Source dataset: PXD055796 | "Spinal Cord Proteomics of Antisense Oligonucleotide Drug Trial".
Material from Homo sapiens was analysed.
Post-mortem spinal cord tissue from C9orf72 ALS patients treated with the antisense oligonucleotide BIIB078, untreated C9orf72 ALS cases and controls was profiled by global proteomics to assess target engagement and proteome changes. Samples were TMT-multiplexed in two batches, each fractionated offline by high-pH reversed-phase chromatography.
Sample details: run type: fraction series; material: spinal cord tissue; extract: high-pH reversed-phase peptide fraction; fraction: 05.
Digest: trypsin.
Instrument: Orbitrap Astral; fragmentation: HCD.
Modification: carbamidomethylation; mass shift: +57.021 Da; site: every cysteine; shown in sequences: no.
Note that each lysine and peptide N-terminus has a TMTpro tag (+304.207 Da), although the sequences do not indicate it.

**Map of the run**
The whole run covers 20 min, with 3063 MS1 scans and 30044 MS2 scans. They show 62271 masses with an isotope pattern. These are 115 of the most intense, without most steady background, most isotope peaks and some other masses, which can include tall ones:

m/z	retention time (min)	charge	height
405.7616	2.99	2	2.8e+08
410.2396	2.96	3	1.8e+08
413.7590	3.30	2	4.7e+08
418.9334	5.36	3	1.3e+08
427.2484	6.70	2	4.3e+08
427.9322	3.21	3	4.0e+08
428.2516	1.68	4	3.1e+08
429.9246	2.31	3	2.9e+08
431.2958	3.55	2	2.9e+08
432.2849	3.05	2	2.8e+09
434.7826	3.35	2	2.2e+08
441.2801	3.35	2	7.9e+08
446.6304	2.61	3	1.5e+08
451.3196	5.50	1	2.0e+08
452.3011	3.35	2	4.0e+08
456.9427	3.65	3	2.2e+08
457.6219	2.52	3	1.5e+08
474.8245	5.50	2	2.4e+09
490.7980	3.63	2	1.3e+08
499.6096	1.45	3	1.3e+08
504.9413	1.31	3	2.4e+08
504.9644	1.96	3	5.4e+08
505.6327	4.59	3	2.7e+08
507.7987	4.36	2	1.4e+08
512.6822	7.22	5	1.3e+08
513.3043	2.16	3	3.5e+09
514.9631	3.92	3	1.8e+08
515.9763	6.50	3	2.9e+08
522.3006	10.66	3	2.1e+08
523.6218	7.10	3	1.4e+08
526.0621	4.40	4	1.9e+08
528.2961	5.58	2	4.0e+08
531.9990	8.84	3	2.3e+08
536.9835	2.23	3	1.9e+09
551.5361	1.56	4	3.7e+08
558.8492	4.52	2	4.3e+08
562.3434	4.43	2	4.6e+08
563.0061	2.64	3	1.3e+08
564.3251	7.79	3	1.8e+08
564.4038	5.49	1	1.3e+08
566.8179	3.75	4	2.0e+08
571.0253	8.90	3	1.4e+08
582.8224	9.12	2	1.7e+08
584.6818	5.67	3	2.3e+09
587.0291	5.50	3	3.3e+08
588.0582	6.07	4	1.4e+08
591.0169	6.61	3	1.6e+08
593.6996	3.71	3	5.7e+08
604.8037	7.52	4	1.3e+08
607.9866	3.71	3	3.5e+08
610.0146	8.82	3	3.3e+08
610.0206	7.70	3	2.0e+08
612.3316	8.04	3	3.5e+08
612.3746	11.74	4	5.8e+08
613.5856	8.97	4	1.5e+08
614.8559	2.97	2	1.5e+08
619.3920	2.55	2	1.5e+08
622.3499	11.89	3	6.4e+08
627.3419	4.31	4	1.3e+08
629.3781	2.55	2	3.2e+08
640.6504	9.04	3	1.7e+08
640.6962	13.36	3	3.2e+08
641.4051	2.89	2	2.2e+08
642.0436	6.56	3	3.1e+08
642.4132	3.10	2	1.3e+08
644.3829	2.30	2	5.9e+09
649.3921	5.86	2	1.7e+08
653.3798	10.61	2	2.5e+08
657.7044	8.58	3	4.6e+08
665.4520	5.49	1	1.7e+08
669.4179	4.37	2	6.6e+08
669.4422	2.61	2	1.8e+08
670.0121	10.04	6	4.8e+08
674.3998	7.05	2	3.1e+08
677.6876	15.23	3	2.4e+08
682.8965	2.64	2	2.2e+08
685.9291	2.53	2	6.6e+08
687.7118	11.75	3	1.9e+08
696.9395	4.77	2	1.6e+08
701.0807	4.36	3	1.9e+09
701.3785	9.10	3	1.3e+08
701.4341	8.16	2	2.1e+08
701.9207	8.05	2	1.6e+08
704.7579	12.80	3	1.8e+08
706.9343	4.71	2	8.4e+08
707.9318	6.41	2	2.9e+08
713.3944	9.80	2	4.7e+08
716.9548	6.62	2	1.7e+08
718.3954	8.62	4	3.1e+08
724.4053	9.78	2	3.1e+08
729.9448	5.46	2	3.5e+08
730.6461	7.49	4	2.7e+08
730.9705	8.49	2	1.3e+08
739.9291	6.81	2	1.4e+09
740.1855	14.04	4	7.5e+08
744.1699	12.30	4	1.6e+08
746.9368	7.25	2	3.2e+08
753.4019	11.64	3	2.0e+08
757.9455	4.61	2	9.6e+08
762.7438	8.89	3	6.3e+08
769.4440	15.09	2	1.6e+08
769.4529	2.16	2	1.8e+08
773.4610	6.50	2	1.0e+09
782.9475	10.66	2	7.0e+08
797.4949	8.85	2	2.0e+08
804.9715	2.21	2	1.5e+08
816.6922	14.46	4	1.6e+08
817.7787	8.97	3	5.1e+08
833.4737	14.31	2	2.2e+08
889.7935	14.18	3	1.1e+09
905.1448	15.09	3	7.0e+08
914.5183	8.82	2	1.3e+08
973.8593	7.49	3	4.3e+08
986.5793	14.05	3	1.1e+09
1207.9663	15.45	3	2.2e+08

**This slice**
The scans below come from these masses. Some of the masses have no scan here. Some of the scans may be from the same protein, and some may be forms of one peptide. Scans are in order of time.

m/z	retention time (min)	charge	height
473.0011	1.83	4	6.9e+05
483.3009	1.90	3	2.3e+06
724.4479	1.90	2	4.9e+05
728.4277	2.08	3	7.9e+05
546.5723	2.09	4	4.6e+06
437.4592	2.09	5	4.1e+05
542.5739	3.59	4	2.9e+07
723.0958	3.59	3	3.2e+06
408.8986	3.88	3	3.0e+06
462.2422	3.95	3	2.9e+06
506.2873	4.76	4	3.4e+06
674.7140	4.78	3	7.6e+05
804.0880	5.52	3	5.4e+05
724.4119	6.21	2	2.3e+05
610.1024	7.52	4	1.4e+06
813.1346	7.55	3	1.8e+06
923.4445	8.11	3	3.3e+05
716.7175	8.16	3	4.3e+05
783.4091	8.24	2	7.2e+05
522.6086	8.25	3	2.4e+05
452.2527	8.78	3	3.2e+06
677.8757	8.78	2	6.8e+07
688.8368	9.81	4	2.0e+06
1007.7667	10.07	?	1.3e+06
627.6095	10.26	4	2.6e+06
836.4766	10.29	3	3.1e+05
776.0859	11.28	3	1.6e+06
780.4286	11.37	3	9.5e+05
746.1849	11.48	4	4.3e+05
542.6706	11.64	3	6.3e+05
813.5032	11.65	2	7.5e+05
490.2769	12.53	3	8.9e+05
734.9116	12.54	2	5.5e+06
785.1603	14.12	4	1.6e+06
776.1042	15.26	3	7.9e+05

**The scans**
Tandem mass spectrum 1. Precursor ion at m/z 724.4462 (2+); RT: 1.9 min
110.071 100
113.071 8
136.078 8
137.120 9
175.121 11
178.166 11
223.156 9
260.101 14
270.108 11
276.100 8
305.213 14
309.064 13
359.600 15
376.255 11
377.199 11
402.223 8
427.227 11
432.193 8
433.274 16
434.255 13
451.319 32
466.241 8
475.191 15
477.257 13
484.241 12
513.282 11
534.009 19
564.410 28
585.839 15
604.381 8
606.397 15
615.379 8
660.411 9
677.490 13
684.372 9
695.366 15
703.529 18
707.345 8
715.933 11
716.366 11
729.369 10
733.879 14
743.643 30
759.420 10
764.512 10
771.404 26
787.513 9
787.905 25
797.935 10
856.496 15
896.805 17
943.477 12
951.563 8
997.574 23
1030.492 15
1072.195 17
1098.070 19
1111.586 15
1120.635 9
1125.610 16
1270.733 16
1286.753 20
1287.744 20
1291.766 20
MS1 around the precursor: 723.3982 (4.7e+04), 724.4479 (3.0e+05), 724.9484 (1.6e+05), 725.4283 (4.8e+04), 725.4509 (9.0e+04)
Candidate: QNHSILK
How sure: 0.98
Also possible: n/a
Protein: BAG family molecular chaperone regulator 5 (BAG5, Q9UL15)
Peak assignments: 110.07 is H immonium, 305.21 is intact tag, 377.20 is b4-H2O++, 433.27 is b1, 451.32 is y1, 564.41 is y2, 677.49 is y3, 684.37 is b3, 715.93 is precursor-NH3++, 764.51 is y4, 771.40 is b4, 997.57 is b6

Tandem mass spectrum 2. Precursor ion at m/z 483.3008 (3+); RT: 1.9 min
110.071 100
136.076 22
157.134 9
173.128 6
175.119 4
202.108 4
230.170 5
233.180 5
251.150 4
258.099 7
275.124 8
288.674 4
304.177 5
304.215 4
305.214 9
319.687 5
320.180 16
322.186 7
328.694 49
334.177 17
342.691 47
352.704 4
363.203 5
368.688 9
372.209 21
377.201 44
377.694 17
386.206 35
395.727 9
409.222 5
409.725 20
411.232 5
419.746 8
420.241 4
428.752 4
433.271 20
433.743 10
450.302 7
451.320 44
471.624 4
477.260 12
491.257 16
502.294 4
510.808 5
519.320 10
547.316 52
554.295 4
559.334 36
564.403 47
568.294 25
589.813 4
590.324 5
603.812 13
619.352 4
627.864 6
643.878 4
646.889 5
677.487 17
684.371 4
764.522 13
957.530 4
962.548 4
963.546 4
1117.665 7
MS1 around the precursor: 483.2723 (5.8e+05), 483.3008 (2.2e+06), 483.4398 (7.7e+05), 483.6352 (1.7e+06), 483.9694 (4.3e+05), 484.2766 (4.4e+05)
Same neutral mass as scan 1, in a different charge state and at about the same time. Shared peaks include that scan's b1, b3, y1, y2, y3 and y4.
Candidate: QNHSILK
How sure: 0.99
Also possible: n/a
Protein: BAG family molecular chaperone regulator 5 (BAG5, Q9UL15)
Peak assignments: 110.07 is H immonium, 305.21 is intact tag, 334.18 is b3-NH3++, 342.69 is b3++, 377.20 is b4-H2O++, 377.69 is b4-NH3++, 386.21 is b4++, 433.27 is b1, 433.74 is b5-H2O++, 451.32 is y1, 519.32 is a2, 547.32 is b2, 564.40 is y2, 677.49 is y3, 684.37 is b3, 764.52 is y4

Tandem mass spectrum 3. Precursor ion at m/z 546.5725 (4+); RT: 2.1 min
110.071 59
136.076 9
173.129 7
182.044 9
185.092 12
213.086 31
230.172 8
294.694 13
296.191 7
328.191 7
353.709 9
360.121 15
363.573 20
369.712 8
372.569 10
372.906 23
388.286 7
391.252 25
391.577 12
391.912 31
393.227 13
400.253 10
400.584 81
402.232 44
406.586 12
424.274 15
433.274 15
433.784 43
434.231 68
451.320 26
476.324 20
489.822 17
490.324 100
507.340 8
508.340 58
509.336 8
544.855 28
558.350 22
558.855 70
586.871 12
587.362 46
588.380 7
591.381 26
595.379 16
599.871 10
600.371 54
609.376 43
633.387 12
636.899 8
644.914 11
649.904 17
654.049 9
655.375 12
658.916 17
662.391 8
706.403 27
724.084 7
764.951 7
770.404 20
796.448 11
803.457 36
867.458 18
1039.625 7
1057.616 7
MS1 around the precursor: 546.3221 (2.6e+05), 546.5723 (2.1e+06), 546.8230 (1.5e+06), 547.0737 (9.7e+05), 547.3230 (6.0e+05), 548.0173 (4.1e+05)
Candidate: KEIHTVPDM[Oxidation]GK
How sure: 0.99
Also possible: n/a
Protein: Serine/threonine-protein phosphatase 2A activator (PTPA, Q15257)
Peak assignments: 110.07 is H immonium, 185.09 is internal-PD-CO, 213.09 is internal-PD, 296.19 is y3-CH4SO++, 328.19 is y3++, 360.12 is internal-PDM[Oxidation], 372.91 is b4+++, 402.23 is y5-CH4SO++, 406.59 is b5+++, 433.78 is b2++, 434.23 is y5++, 451.32 is y1, 490.32 is b3++, 508.34 is y2, 558.86 is b4++, 591.38 is y3-CH4SO, 600.37 is b5-H2O++, 609.38 is b5++, 649.90 is b6-H2O++, 655.38 is y3, 658.92 is b6++, 706.40 is y4-CH4SO, 764.95 is b8++, 770.40 is y4, 803.46 is y5-CH4SO, 867.46 is y5

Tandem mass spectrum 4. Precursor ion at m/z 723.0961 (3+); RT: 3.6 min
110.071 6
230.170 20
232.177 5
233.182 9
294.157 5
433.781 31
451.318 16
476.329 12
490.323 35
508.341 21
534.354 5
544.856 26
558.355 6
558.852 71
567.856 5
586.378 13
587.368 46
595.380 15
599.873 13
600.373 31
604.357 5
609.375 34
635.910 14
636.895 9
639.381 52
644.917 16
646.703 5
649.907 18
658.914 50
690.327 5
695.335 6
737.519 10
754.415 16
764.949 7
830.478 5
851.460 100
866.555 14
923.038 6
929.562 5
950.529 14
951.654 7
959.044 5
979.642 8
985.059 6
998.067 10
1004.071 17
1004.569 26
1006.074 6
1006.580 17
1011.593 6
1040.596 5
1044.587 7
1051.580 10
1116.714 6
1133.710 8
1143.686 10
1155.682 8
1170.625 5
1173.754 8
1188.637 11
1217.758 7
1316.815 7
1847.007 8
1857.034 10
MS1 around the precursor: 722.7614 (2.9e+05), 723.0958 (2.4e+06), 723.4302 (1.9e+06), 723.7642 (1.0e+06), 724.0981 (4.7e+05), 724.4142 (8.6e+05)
Compared with scan 3, this peptide measures about 15.99 Da lighter. Recurring here: scan 3's b2++, b3++, b4++, b5++, b6++, b8++, y1 and y2. Moved by the same mass: scan 3's y3 to 639.38, y4 to 754.42, y5 to 851.46.
Candidate: KEIHTVPDMGK
How sure: 0.99
Also possible: n/a
Protein: Serine/threonine-protein phosphatase 2A activator (PTPA, Q15257)
Peak assignments: 110.07 is H immonium, 433.78 is b2++, 451.32 is y1, 490.32 is b3++, 508.34 is y2, 558.85 is b4++, 600.37 is b5-H2O++, 609.38 is b5++, 639.38 is y3, 649.91 is b6-H2O++, 658.91 is b6++, 737.52 is b1, 754.42 is y4, 764.95 is b8++, 830.48 is b9++, 851.46 is y5, 866.56 is b2, 950.53 is y6, 951.65 is a3, 979.64 is b3, 1051.58 is y7, 1116.71 is b4, 1170.63 is y8-H2O, 1188.64 is y8, 1217.76 is b5, 1316.82 is b6

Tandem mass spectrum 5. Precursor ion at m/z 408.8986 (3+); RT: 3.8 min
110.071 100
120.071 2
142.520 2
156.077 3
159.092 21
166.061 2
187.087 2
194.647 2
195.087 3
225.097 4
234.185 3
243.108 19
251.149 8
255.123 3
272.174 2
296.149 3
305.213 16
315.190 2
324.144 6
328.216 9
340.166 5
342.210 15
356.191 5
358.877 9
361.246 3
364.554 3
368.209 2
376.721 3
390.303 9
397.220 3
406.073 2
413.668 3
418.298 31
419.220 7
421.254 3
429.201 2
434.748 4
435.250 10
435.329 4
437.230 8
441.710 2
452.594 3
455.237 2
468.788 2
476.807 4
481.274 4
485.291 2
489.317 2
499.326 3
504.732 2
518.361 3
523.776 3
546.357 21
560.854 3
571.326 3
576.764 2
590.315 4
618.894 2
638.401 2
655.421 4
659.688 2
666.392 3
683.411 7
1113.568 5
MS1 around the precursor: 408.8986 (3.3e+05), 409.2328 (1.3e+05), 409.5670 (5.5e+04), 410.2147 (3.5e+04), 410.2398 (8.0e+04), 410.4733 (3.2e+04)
Candidate: LQHWIHS
How sure: 0.90
Also possible: n/a
Protein: 1-phosphatidylinositol 4,5-bisphosphate phosphodiesterase delta-1 (PLCD1, P51178)
Peak assignments: 110.07 is H immonium, 159.09 is W immonium, 225.10 is y2-H2O, 243.11 is y2, 251.15 is internal-IH, 296.15 is internal-HW-CO, 305.21 is intact tag, 324.14 is internal-HW, 340.17 is y5++, 342.21 is b3++, 356.19 is y3, 390.30 is a1, 418.30 is b1, 435.25 is b4++, 437.23 is internal-HWI, 518.36 is a2, 546.36 is b2, 655.42 is a3, 666.39 is b3-NH3, 683.41 is b3

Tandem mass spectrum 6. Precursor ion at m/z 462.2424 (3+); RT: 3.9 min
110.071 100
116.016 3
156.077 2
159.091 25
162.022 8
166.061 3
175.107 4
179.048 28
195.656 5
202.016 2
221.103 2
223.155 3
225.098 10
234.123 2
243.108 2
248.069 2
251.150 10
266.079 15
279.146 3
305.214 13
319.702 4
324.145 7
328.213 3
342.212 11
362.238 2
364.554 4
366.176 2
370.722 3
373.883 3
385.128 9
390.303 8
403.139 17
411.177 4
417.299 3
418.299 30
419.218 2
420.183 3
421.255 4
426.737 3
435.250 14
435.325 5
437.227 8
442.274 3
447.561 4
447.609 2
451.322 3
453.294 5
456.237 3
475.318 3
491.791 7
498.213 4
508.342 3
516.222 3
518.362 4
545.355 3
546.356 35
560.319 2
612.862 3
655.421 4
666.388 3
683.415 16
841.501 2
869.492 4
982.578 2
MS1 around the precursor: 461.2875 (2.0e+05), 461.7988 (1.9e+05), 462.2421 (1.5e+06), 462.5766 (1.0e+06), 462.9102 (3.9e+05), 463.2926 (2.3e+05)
Against scan 5, the neutral mass is about 160.03 Da heavier. The peaks in common include that scan's b1, b2, b3, b3++ and b4++. Moved by the same mass, divided by the ion's charge: that scan's y2 to 403.14 (y3 here), y3 to 516.22 (y4 here), y5++ to 420.18 (y6++ here).
Candidate: LQHWIHSC
How sure: 0.99
Also possible: n/a
Protein: 1-phosphatidylinositol 4,5-bisphosphate phosphodiesterase delta-1 (PLCD1, P51178)
Peak assignments: 110.07 is H immonium, 159.09 is W immonium, 179.05 is y1, 223.16 is internal-IH-CO, 225.10 is internal-HS, 248.07 is y2-H2O, 251.15 is internal-IH, 266.08 is y2, 305.21 is intact tag, 324.15 is internal-HW, 342.21 is b3++, 385.13 is y3-H2O, 390.30 is a1, 403.14 is y3, 411.18 is y6-H2O++, 418.30 is b1, 420.18 is y6++, 426.74 is b4-NH3++, 435.25 is b4++, 437.23 is internal-HWI, 456.24 is precursor-H2O+++, 491.79 is b5++, 498.21 is y4-H2O, 516.22 is y4, 518.36 is a2, 546.36 is b2, 560.32 is b6++, 655.42 is a3, 666.39 is b3-NH3, 683.42 is b3, 841.50 is a4, 869.49 is b4, 982.58 is b5

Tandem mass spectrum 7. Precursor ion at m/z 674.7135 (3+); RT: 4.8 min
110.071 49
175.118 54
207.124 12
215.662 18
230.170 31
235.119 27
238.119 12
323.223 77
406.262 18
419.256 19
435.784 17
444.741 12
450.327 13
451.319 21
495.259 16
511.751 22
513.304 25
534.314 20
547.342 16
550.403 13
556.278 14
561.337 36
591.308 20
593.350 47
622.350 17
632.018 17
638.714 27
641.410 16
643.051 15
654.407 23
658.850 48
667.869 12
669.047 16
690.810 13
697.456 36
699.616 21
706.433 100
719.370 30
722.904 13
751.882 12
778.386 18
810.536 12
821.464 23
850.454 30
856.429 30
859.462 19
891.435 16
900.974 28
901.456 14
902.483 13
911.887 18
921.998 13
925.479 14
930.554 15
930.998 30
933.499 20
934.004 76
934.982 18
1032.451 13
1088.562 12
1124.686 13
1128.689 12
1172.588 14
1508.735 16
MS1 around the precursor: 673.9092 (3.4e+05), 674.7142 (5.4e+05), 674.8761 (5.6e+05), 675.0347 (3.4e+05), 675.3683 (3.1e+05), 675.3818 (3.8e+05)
Candidate: NGDQHPSATLFVK
How sure: 0.99
Also possible: n/a
Protein: 1-phosphatidylinositol 4,5-bisphosphate phosphodiesterase delta-1 (PLCD1, P51178)
Peak assignments: 110.07 is H immonium, 419.26 is b1, 451.32 is y1, 511.75 is b7-H2O++, 556.28 is b8++, 591.31 is b3, 669.05 is precursor-NH3+++, 697.46 is y3, 719.37 is b4, 810.54 is y4, 856.43 is b5

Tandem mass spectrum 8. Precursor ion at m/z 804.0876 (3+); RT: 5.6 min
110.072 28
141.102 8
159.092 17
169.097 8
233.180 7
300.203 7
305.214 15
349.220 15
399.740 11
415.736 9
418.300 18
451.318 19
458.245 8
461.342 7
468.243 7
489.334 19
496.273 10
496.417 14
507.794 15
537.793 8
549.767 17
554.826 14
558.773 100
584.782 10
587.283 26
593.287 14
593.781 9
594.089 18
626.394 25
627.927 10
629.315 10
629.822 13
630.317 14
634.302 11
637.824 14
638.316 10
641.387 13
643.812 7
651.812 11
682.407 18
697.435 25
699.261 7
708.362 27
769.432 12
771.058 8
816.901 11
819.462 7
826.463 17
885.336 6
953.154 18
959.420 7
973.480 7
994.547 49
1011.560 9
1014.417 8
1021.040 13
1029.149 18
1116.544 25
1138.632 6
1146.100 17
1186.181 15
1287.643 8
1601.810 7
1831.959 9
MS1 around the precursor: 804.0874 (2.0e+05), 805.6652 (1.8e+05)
Candidate: LAHACGSDWIPAGSSGSK with an M+1 precursor
How sure: 0.99
Also possible: n/a
Protein: Neurochondrin (NCDN, Q9UBB6)
Peak assignments: 110.07 is H immonium, 141.10 is internal-PA-CO, 159.09 is W immonium, 169.10 is internal-PA, 305.21 is intact tag, 349.22 is b4++, 418.30 is b1, 451.32 is y1, 461.34 is a2, 489.33 is b2, 549.77 is b8-H2O++, 558.77 is b8++, 626.39 is b3, 651.81 is b9++, 682.41 is y4, 697.44 is b4, 708.36 is b10++, 769.43 is y5, 826.46 is y6, 994.55 is y8, 1116.54 is b8

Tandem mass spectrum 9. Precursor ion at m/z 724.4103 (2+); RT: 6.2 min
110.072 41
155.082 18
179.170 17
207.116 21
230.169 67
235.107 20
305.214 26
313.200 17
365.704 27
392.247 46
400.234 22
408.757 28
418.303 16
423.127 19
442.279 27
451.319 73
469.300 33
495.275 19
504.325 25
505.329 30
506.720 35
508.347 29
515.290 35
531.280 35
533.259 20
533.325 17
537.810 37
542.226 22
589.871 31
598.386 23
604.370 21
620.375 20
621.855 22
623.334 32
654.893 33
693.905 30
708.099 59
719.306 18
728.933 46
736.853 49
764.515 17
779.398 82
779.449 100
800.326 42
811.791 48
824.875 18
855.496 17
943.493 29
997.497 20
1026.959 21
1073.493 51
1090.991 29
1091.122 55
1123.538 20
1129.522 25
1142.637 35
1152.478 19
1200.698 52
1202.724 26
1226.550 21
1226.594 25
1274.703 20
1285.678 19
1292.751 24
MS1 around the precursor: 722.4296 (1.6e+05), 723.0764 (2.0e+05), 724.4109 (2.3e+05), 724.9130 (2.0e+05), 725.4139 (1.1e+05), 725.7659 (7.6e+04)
Candidate: SLMETMK
How sure: 0.85
Also possible: none of these (0.15)
Protein: Cyclin-dependent kinase 11B (CDK11B, P21127) (or a close relative)
Peak assignments: 305.21 is intact tag, 392.25 is b1, 451.32 is y1, 505.33 is b2, 943.49 is y5, 997.50 is b6

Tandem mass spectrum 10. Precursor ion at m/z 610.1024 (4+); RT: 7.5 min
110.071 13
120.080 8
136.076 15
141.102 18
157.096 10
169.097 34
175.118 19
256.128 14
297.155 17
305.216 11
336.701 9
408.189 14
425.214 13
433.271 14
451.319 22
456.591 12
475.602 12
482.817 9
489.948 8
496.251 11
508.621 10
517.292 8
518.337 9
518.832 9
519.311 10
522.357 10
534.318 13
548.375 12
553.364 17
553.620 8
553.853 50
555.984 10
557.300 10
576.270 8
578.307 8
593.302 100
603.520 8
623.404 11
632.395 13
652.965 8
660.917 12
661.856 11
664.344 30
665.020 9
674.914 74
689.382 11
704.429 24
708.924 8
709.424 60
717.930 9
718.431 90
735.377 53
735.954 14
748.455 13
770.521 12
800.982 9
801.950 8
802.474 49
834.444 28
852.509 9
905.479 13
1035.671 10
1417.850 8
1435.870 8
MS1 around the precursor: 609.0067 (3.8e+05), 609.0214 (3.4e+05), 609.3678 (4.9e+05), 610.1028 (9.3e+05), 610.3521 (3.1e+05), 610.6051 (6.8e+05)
Candidate: VRPLPPAAIESPAVAAPAYSR
How sure: 0.99
Also possible: n/a
Protein: Heat shock protein beta-1 (HSPB1, P04792)
Peak assignments: 136.08 is Y immonium, 141.10 is internal-PA-CO, 169.10 is internal-PA, 175.12 is y1, 256.13 is internal-SPA, 297.16 is y5++, 305.22 is intact tag, 408.19 is y3-NH3, 425.21 is y3, 482.82 is b6++, 496.25 is y4, 518.34 is b7++, 553.85 is b8++, 576.27 is y5-NH3, 593.30 is y5, 664.34 is y6, 674.91 is b10++, 709.42 is b11-H2O++, 718.43 is b11++, 735.38 is y7, 770.52 is b4, 802.47 is b13++, 834.44 is y8, 905.48 is y9, 1035.67 is b7, 1417.85 is b11-H2O, 1435.87 is b11

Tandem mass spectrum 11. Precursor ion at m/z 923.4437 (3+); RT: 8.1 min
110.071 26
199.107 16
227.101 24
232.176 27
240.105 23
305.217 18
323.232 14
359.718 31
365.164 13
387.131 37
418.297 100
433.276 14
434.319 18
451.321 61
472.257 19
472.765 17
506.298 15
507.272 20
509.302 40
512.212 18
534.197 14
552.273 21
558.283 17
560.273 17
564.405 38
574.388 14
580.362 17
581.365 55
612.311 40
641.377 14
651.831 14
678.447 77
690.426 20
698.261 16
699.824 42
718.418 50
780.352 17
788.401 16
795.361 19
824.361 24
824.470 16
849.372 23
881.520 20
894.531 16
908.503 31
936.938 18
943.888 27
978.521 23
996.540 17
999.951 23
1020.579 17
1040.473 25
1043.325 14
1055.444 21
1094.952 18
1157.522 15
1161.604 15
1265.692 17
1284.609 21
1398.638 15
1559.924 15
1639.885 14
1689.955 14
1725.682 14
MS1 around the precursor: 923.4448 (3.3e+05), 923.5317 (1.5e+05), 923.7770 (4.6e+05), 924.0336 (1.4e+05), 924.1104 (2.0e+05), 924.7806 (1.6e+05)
Candidate: LYHPECFM[Oxidation]CSDCGLNLK
How sure: 0.99
Also possible: n/a
Protein: PDZ and LIM domain protein 4 (PDLIM4, P50479)
Peak assignments: 110.07 is H immonium, 305.22 is intact tag, 359.72 is b3++, 387.13 is internal-PEC, 418.30 is b1, 451.32 is y1, 472.77 is b5++, 564.41 is y2, 581.37 is b2, 678.45 is y3, 690.43 is a3, 699.82 is b8++, 718.42 is b3, 1398.64 is b8

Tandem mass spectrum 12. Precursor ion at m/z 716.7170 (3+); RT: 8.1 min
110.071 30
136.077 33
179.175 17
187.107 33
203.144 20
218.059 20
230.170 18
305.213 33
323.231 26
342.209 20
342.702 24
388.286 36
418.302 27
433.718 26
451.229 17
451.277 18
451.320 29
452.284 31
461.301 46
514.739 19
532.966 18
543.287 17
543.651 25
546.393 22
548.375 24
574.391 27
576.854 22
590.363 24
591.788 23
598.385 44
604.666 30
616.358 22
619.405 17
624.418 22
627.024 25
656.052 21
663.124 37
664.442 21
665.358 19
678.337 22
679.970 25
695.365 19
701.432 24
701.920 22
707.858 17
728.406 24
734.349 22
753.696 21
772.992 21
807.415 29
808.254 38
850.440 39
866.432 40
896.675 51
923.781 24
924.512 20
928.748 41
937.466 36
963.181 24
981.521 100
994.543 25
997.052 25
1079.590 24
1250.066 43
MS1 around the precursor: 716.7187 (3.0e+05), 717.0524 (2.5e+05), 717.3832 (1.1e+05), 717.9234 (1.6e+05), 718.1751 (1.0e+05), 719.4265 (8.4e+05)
Candidate: FQDNGACGYVLKPA
How sure: 0.65
Also possible: none of these (0.35)
Protein: 1-phosphatidylinositol 4,5-bisphosphate phosphodiesterase delta-1 (PLCD1, P51178), if the peptide is right
Peak assignments: 136.08 is Y immonium, 187.11 is y2, 305.21 is intact tag, 452.28 is b1, 619.41 is y3, 678.34 is b3-NH3, 695.37 is b3, 866.43 is b5, 937.47 is b6, 981.52 is b12++

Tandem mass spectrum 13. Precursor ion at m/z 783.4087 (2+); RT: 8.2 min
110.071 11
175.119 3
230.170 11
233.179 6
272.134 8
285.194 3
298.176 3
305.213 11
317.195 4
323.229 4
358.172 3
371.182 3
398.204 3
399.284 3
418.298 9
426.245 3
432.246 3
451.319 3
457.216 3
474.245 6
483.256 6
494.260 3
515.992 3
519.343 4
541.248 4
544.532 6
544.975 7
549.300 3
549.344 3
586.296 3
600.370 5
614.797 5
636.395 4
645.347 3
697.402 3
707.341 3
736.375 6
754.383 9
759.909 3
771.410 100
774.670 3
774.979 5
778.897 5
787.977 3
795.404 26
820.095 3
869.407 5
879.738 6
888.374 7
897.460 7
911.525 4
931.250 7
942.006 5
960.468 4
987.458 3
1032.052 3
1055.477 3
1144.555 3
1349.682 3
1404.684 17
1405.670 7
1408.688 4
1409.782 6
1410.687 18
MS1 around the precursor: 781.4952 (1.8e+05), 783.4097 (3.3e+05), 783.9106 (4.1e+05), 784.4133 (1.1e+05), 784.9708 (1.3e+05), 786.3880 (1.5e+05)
Candidate: LMMDPLSGQNR
How sure: 0.99
Also possible: n/a
Protein: Heterogeneous nuclear ribonucleoprotein R (HNRNPR, O43390)
Peak assignments: 175.12 is y1, 272.13 is y2-NH3, 298.18 is internal-PLS, 305.21 is intact tag, 418.30 is b1, 457.22 is y4-NH3, 474.25 is y4, 483.26 is internal-PLSGQ, 754.38 is y7-NH3, 771.41 is y7, 795.40 is b4, 869.41 is y8-NH3

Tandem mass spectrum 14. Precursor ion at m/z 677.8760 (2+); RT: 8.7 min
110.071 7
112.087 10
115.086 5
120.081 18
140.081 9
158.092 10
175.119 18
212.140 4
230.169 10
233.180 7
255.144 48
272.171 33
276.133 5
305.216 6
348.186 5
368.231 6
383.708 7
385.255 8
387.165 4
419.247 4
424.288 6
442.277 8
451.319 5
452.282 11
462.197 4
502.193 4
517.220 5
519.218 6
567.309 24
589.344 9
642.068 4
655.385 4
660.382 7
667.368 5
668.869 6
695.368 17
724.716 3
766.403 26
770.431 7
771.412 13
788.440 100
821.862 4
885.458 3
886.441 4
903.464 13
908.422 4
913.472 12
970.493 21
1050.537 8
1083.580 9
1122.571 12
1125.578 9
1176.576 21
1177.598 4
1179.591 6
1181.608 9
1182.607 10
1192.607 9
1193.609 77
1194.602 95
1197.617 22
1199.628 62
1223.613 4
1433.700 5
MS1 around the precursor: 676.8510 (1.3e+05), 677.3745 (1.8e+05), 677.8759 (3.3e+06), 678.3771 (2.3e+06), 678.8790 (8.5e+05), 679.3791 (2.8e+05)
Candidate: FDQAFGLPR
How sure: 0.99
Also possible: n/a
Protein: Heat shock protein beta-1 (HSPB1, P04792)
Peak assignments: 112.09 is R-NH3 immonium, 120.08 is F immonium, 158.09 is y1-NH3, 175.12 is y1, 255.14 is y2-NH3, 272.17 is y2, 276.13 is internal-AFG, 305.22 is intact tag, 368.23 is y3-NH3, 385.26 is y3, 424.29 is a1, 442.28 is y4, 452.28 is b1, 462.20 is internal-DQAF, 567.31 is b2, 589.34 is y5, 660.38 is y6, 667.37 is a3, 668.87 is precursor-H2O++, 695.37 is b3, 766.40 is b4, 771.41 is y7-NH3, 788.44 is y7, 885.46 is y8-H2O, 886.44 is y8-NH3, 903.46 is y8, 913.47 is b5, 970.49 is b6, 1083.58 is b7

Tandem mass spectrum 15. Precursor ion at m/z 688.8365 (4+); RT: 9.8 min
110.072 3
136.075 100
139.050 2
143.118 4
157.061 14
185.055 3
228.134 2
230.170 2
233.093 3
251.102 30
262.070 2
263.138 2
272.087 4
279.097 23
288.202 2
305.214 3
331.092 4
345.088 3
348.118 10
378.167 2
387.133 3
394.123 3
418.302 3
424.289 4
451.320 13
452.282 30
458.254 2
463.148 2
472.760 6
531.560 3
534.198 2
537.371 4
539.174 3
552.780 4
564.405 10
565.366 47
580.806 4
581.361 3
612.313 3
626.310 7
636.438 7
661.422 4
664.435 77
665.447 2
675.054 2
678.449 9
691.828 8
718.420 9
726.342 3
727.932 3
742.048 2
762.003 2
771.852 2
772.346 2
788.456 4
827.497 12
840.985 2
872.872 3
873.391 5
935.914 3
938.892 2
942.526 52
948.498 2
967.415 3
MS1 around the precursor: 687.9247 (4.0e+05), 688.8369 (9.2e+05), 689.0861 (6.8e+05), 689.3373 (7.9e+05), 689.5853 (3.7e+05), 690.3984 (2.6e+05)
Relative to scan 11, this peptide measures about 15.99 Da lighter. The peaks in common include that scan's b1, b2, b3, b5++, y1, y2 and y3. Moved by the same mass, divided by the ion's charge: scan 11's b8++ to 691.83.
Candidate: LYHPECFMCSDCGLNLK
How sure: 0.99
Also possible: n/a
Protein: PDZ and LIM domain protein 4 (PDLIM4, P50479)
Peak assignments: 110.07 is H immonium, 136.08 is Y immonium, 305.21 is intact tag, 387.13 is internal-PEC, 418.30 is b1, 451.32 is y1, 472.76 is b5++, 534.20 is internal-PECF, 552.78 is b6++, 564.41 is y2, 581.36 is b2, 626.31 is b7++, 661.42 is y3-NH3, 678.45 is y3, 691.83 is b8++, 718.42 is b3, 771.85 is b9++, 872.87 is b11++

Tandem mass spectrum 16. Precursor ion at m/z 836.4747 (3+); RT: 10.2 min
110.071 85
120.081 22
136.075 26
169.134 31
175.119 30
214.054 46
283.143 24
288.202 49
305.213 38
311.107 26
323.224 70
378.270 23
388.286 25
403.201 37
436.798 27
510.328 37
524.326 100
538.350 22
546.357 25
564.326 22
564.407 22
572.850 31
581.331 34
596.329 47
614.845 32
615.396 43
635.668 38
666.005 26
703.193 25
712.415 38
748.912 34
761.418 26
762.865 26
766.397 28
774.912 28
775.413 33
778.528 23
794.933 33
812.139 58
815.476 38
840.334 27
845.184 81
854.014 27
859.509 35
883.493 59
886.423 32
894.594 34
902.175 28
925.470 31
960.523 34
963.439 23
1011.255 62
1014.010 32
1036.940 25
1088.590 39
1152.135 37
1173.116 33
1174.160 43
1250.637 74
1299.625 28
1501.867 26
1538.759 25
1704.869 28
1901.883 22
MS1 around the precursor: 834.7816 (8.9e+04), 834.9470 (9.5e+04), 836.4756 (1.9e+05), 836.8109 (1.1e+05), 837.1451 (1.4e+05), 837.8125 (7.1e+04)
Candidate: KYFPIPVEHLEEEIR
How sure: 0.90
Also possible: n/a
Protein: Receptor-type tyrosine-protein phosphatase epsilon (PTPRE, P23469)
Peak assignments: 110.07 is H immonium, 120.08 is F immonium, 136.08 is Y immonium, 175.12 is y1, 288.20 is y2, 305.21 is intact tag, 524.33 is b3++, 572.85 is b4++, 925.47 is y7, 1250.64 is y10

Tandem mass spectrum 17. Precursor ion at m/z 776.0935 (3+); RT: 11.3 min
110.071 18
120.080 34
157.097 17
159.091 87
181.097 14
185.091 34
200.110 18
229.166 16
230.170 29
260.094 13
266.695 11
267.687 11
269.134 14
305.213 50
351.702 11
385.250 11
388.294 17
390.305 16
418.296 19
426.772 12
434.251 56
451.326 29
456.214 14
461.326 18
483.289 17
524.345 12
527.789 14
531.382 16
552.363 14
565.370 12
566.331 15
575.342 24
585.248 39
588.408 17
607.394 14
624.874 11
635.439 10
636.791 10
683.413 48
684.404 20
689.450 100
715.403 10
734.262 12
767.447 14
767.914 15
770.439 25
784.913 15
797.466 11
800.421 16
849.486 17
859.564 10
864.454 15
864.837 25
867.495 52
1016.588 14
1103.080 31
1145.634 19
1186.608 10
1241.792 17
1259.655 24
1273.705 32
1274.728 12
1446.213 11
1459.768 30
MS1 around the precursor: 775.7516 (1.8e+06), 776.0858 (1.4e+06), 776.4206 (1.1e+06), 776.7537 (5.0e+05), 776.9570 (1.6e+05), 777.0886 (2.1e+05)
Candidate: LLGTPTEEQWPSMTK
How sure: 0.99
Also possible: n/a
Protein: Cyclin-dependent kinase 5 (CDK5, Q00535)
Peak assignments: 157.10 is internal-PS-CO, 159.09 is W immonium, 185.09 is internal-PS, 267.69 is y2-H2O++, 305.21 is intact tag, 390.31 is a1, 418.30 is b1, 434.25 is y5++, 451.33 is y1, 531.38 is b2, 552.36 is y2, 585.25 is internal-PTEEQ, 588.41 is b3, 683.41 is y3, 689.45 is b4, 770.44 is y4, 849.49 is y5-H2O, 867.50 is y5, 1016.59 is b7, 1145.63 is b8, 1273.71 is b9, 1459.77 is b10

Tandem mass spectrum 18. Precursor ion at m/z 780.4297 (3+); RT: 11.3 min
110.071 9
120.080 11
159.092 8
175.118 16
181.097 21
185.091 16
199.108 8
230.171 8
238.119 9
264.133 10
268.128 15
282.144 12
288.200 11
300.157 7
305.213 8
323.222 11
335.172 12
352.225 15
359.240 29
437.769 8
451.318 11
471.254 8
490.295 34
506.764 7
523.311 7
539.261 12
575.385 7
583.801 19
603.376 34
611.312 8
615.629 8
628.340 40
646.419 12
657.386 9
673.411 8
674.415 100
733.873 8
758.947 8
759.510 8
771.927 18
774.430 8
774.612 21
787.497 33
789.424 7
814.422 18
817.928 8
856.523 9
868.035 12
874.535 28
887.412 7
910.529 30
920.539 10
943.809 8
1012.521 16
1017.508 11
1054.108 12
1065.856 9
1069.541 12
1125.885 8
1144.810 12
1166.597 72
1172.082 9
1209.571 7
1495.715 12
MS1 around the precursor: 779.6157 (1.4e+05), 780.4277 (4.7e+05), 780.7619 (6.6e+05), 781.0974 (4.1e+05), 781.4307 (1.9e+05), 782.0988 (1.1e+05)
Candidate: ANLAISPTTPGPTWPGDALR
How sure: 0.99
Also possible: n/a
Protein: Neurochondrin (NCDN, Q9UBB6)
Peak assignments: 159.09 is W immonium, 175.12 is y1, 181.10 is internal-PT-H2O, 185.09 is internal-SP, 199.11 is internal-PT, 282.14 is internal-PTT-H2O, 288.20 is y2, 300.16 is internal-PTT, 305.21 is intact tag, 359.24 is y3, 490.30 is b2, 506.76 is y9++, 539.26 is internal-PGPTW, 575.39 is a3, 583.80 is y11++, 603.38 is b3, 611.31 is y6-NH3, 628.34 is y6, 646.42 is a4, 657.39 is b4-NH3, 674.42 is b4, 774.43 is precursor-H2O+++, 787.50 is b5, 814.42 is y7, 856.52 is b6-H2O, 874.54 is b6, 1012.52 is y9, 1069.54 is y10, 1166.60 is y11

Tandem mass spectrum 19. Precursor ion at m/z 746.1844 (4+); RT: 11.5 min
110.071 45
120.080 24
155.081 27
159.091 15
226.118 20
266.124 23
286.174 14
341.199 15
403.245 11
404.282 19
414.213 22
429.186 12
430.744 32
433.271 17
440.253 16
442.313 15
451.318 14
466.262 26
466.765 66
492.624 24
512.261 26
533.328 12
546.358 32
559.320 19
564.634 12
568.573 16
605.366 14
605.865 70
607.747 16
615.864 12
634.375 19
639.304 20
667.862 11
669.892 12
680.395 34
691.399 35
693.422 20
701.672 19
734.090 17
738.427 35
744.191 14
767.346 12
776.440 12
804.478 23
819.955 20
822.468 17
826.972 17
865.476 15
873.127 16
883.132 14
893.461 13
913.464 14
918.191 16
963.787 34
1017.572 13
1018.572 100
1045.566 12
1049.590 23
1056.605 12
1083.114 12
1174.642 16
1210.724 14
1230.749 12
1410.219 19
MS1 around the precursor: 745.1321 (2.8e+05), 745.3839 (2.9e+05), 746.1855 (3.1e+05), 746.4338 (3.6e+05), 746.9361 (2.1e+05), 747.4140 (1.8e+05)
Candidate: VTEGLVDVILYHQPDDKK
How sure: 0.99
Also possible: n/a
Protein: Heterogeneous nuclear ribonucleoprotein R (HNRNPR, O43390)
Peak assignments: 110.07 is H immonium, 404.28 is b1, 414.21 is internal-LYH, 429.19 is internal-YHQ, 442.31 is y2++, 451.32 is y1, 492.62 is y7+++, 605.87 is y5++, 634.38 is b3, 669.89 is y6++, 691.40 is b4, 738.43 is y7++, 804.48 is b5, 819.96 is y8++, 822.47 is b12++, 1018.57 is b7, 1210.72 is y5

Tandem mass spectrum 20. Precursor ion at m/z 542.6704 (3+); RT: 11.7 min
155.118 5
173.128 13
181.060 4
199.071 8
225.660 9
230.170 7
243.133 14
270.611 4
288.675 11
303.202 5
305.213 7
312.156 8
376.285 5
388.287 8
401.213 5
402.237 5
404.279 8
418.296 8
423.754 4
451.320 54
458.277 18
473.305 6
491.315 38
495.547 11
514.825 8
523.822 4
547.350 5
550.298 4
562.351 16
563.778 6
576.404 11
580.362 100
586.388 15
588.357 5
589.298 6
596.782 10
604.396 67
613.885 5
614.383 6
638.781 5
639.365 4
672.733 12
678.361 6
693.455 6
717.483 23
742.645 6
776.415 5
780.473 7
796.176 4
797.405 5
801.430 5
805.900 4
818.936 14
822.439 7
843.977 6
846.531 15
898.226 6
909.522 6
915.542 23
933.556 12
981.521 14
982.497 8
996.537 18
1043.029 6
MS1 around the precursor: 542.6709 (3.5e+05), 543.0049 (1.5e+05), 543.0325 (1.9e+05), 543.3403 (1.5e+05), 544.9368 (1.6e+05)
Candidate: VSILESLEK
How sure: 0.99
Also possible: n/a
Protein: cAMP-dependent protein kinase type I-beta regulatory subunit (PRKAR1B, P31321)
Peak assignments: 243.13 is internal-LE, 305.21 is intact tag, 376.29 is a1, 404.28 is b1, 451.32 is y1, 473.31 is b2-H2O, 491.32 is b2, 562.35 is y2-H2O, 576.40 is a3, 580.36 is y2, 586.39 is b3-H2O, 604.40 is b3, 717.48 is b4, 780.47 is y4, 846.53 is b5, 909.52 is y5, 915.54 is b6-H2O, 933.56 is b6

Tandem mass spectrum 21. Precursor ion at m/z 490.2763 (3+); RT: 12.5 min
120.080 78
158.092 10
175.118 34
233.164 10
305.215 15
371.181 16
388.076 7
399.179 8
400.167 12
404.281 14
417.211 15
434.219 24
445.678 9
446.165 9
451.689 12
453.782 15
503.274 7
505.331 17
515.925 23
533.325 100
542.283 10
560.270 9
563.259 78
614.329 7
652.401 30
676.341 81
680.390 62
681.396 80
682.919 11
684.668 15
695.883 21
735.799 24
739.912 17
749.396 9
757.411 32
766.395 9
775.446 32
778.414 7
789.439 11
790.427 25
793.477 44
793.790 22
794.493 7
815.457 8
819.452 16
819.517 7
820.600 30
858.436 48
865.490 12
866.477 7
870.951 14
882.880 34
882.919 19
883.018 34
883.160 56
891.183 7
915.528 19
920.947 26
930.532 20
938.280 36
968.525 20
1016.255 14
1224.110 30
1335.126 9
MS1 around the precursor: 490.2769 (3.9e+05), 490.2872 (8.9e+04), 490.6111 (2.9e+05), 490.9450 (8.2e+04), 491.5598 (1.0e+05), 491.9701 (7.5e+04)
Candidate: VEFILEQMR
How sure: 0.99
Also possible: n/a
Protein: 26S proteasome non-ATPase regulatory subunit 12 (PSMD12, O00232)
Peak assignments: 120.08 is F immonium, 158.09 is y1-NH3, 175.12 is y1, 305.22 is intact tag, 404.28 is b1, 434.22 is y3, 505.33 is a2, 533.33 is b2, 563.26 is y4, 652.40 is a3, 676.34 is y5, 680.39 is b3, 793.48 is b4

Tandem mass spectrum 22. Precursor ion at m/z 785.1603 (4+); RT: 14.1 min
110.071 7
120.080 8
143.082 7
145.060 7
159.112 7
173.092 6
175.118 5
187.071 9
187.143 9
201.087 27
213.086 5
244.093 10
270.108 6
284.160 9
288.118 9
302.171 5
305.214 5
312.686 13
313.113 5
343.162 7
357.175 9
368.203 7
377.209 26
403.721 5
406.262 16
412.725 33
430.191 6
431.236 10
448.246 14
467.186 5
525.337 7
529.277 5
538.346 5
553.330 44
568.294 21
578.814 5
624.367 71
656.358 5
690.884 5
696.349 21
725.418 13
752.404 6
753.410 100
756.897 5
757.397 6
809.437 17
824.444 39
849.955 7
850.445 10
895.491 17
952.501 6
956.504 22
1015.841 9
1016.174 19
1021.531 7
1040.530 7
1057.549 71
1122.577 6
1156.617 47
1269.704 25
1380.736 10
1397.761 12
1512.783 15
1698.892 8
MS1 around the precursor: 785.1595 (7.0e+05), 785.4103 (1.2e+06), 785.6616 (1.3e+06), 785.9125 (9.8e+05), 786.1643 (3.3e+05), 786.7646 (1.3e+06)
Candidate: TFAEAAGSGETLSVDQLVTFLQHQQR
How sure: 0.99
Also possible: n/a
Protein: 1-phosphatidylinositol 4,5-bisphosphate phosphodiesterase delta-1 (PLCD1, P51178)
Peak assignments: 110.07 is H immonium, 120.08 is F immonium, 143.08 is internal-AA, 145.06 is internal-GS, 173.09 is internal-AE-CO, 175.12 is y1, 187.07 is internal-GE, 201.09 is internal-AE, 244.09 is internal-DQ, 270.11 is internal-GET-H2O, 284.16 is internal-TLS-H2O, 288.12 is internal-GET, 302.17 is internal-TLS, 305.21 is intact tag, 343.16 is internal-VDQ, 357.18 is internal-DQL, 406.26 is b1, 430.19 is internal-SVDQ, 431.24 is y3, 525.34 is a2, 529.28 is y8++, 553.33 is b2, 568.29 is y4, 578.81 is y9++, 624.37 is b3, 696.35 is y5, 725.42 is a4, 753.41 is b4, 756.90 is y12++, 757.40 is y12++ isotope, 809.44 is y6, 824.44 is b5, 849.96 is y14++, 895.49 is b6, 952.50 is b7, 956.50 is y7, 1021.53 is y17++, 1040.53 is y8-NH3, 1057.55 is y8, 1156.62 is y9, 1269.70 is y10, 1380.74 is y11-NH3, 1397.76 is y11, 1512.78 is y12, 1698.89 is y14

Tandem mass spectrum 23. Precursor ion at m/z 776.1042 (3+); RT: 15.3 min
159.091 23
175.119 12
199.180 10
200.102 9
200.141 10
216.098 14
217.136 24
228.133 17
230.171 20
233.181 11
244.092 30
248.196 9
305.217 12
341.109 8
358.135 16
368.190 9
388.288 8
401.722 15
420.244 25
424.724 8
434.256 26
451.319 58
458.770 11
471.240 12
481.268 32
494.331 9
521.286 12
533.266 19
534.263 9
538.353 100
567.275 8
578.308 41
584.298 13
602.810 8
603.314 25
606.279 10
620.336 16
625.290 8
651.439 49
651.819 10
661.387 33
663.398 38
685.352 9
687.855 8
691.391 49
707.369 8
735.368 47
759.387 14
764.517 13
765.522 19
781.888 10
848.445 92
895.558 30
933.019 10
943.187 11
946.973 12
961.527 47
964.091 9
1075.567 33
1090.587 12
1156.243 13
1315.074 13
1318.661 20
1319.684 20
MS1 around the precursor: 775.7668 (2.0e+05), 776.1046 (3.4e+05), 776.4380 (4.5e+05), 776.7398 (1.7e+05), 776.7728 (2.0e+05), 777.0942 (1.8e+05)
Candidate: EWDLLNENIMLLSK
How sure: 0.99
Also possible: n/a
Protein: 26S proteasome non-ATPase regulatory subunit 12 (PSMD12, O00232)
Peak assignments: 159.09 is W immonium, 216.10 is internal-NE-CO, 228.13 is internal-LN, 244.09 is internal-NE, 358.14 is internal-NEN, 434.26 is b1, 451.32 is y1, 538.35 is y2, 620.34 is b2, 651.44 is y3, 707.37 is a3, 735.37 is b3, 764.52 is y4, 848.45 is b4, 895.56 is y5, 961.53 is b5, 1075.57 is b6, 1318.66 is b8

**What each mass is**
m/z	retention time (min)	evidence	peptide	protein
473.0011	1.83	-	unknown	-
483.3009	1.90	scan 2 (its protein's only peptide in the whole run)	QNHSILK	BAG5 (rests on one peptide)
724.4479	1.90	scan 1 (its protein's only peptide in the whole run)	QNHSILK	BAG5 (rests on one peptide)
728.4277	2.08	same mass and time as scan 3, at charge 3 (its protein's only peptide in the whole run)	KEIHTVPDM[Oxidation]GK	PTPA (rests on one peptide)
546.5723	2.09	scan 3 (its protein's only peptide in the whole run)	KEIHTVPDM[Oxidation]GK	PTPA (rests on one peptide)
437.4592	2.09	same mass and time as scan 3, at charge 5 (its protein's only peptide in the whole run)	KEIHTVPDM[Oxidation]GK	PTPA (rests on one peptide)
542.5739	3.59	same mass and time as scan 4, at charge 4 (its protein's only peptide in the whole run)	KEIHTVPDMGK	PTPA (rests on one peptide)
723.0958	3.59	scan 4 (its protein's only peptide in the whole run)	KEIHTVPDMGK	PTPA (rests on one peptide)
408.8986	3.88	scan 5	LQHWIHS	PLCD1
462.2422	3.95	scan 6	LQHWIHSC	PLCD1
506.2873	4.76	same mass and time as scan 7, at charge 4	NGDQHPSATLFVK	PLCD1
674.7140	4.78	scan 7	NGDQHPSATLFVK	PLCD1
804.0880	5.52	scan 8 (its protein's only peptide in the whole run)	LAHACGSDWIPAGSSGSK with an M+1 precursor	NCDN (rests on one peptide)
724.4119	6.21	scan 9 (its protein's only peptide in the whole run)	SLMETMK	CDK11B (or a close relative) (rests on one peptide)
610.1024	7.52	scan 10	VRPLPPAAIESPAVAAPAYSR	HSPB1
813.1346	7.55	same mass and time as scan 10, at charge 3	VRPLPPAAIESPAVAAPAYSR	HSPB1
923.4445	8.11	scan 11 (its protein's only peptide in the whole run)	LYHPECFM[Oxidation]CSDCGLNLK	PDLIM4 (rests on one peptide)
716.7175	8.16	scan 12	FQDNGACGYVLKPA (uncertain)	PLCD1, if the peptide is right
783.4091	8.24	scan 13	LMMDPLSGQNR	HNRNPR
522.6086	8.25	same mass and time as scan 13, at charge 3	LMMDPLSGQNR	HNRNPR
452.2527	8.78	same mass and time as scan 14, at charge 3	FDQAFGLPR	HSPB1
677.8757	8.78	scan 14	FDQAFGLPR	HSPB1
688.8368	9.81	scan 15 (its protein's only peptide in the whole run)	LYHPECFMCSDCGLNLK	PDLIM4 (rests on one peptide)
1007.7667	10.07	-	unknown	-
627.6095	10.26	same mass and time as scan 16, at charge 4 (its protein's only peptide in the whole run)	KYFPIPVEHLEEEIR	PTPRE (rests on one peptide)
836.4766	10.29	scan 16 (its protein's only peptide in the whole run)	KYFPIPVEHLEEEIR	PTPRE (rests on one peptide)
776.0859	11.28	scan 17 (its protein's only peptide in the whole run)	LLGTPTEEQWPSMTK	CDK5 (rests on one peptide)
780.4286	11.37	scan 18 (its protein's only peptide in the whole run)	ANLAISPTTPGPTWPGDALR	NCDN (rests on one peptide)
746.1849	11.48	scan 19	VTEGLVDVILYHQPDDKK	HNRNPR
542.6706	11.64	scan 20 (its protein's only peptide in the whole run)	VSILESLEK	PRKAR1B (rests on one peptide)
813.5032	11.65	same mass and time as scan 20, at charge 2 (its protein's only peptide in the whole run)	VSILESLEK	PRKAR1B (rests on one peptide)
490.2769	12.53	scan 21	VEFILEQMR	PSMD12
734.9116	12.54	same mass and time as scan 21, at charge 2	VEFILEQMR	PSMD12
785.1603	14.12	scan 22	TFAEAAGSGETLSVDQLVTFLQHQQR	PLCD1
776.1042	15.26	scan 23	EWDLLNENIMLLSK	PSMD12

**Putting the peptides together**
- Scans 5, 6, 7 and 22: 4 peptides of 1-phosphatidylinositol 4,5-bisphosphate phosphodiesterase delta-1 (PLCD1, P51178). These scans cover residues 141-148, 217-242 and 739-751 of its 756 residues. Scan 12 may belong here too.
- Scans 8 and 18: 2 peptides of Neurochondrin (NCDN, Q9UBB6). These scans cover residues 288-305 and 443-462 of its 729 residues.
- Scans 10 and 14: 2 peptides of Heat shock protein beta-1 (HSPB1, P04792). These scans cover residues 29-37 and 55-75 of its 205 residues.
- Scans 13 and 19: 2 peptides of Heterogeneous nuclear ribonucleoprotein R (HNRNPR, O43390). These scans cover residues 196-206 and 269-286 of its 633 residues.
- Scans 21 and 23: 2 peptides of 26S proteasome non-ATPase regulatory subunit 12 (PSMD12, O00232). These scans cover residues 79-92 and 183-191 of its 456 residues.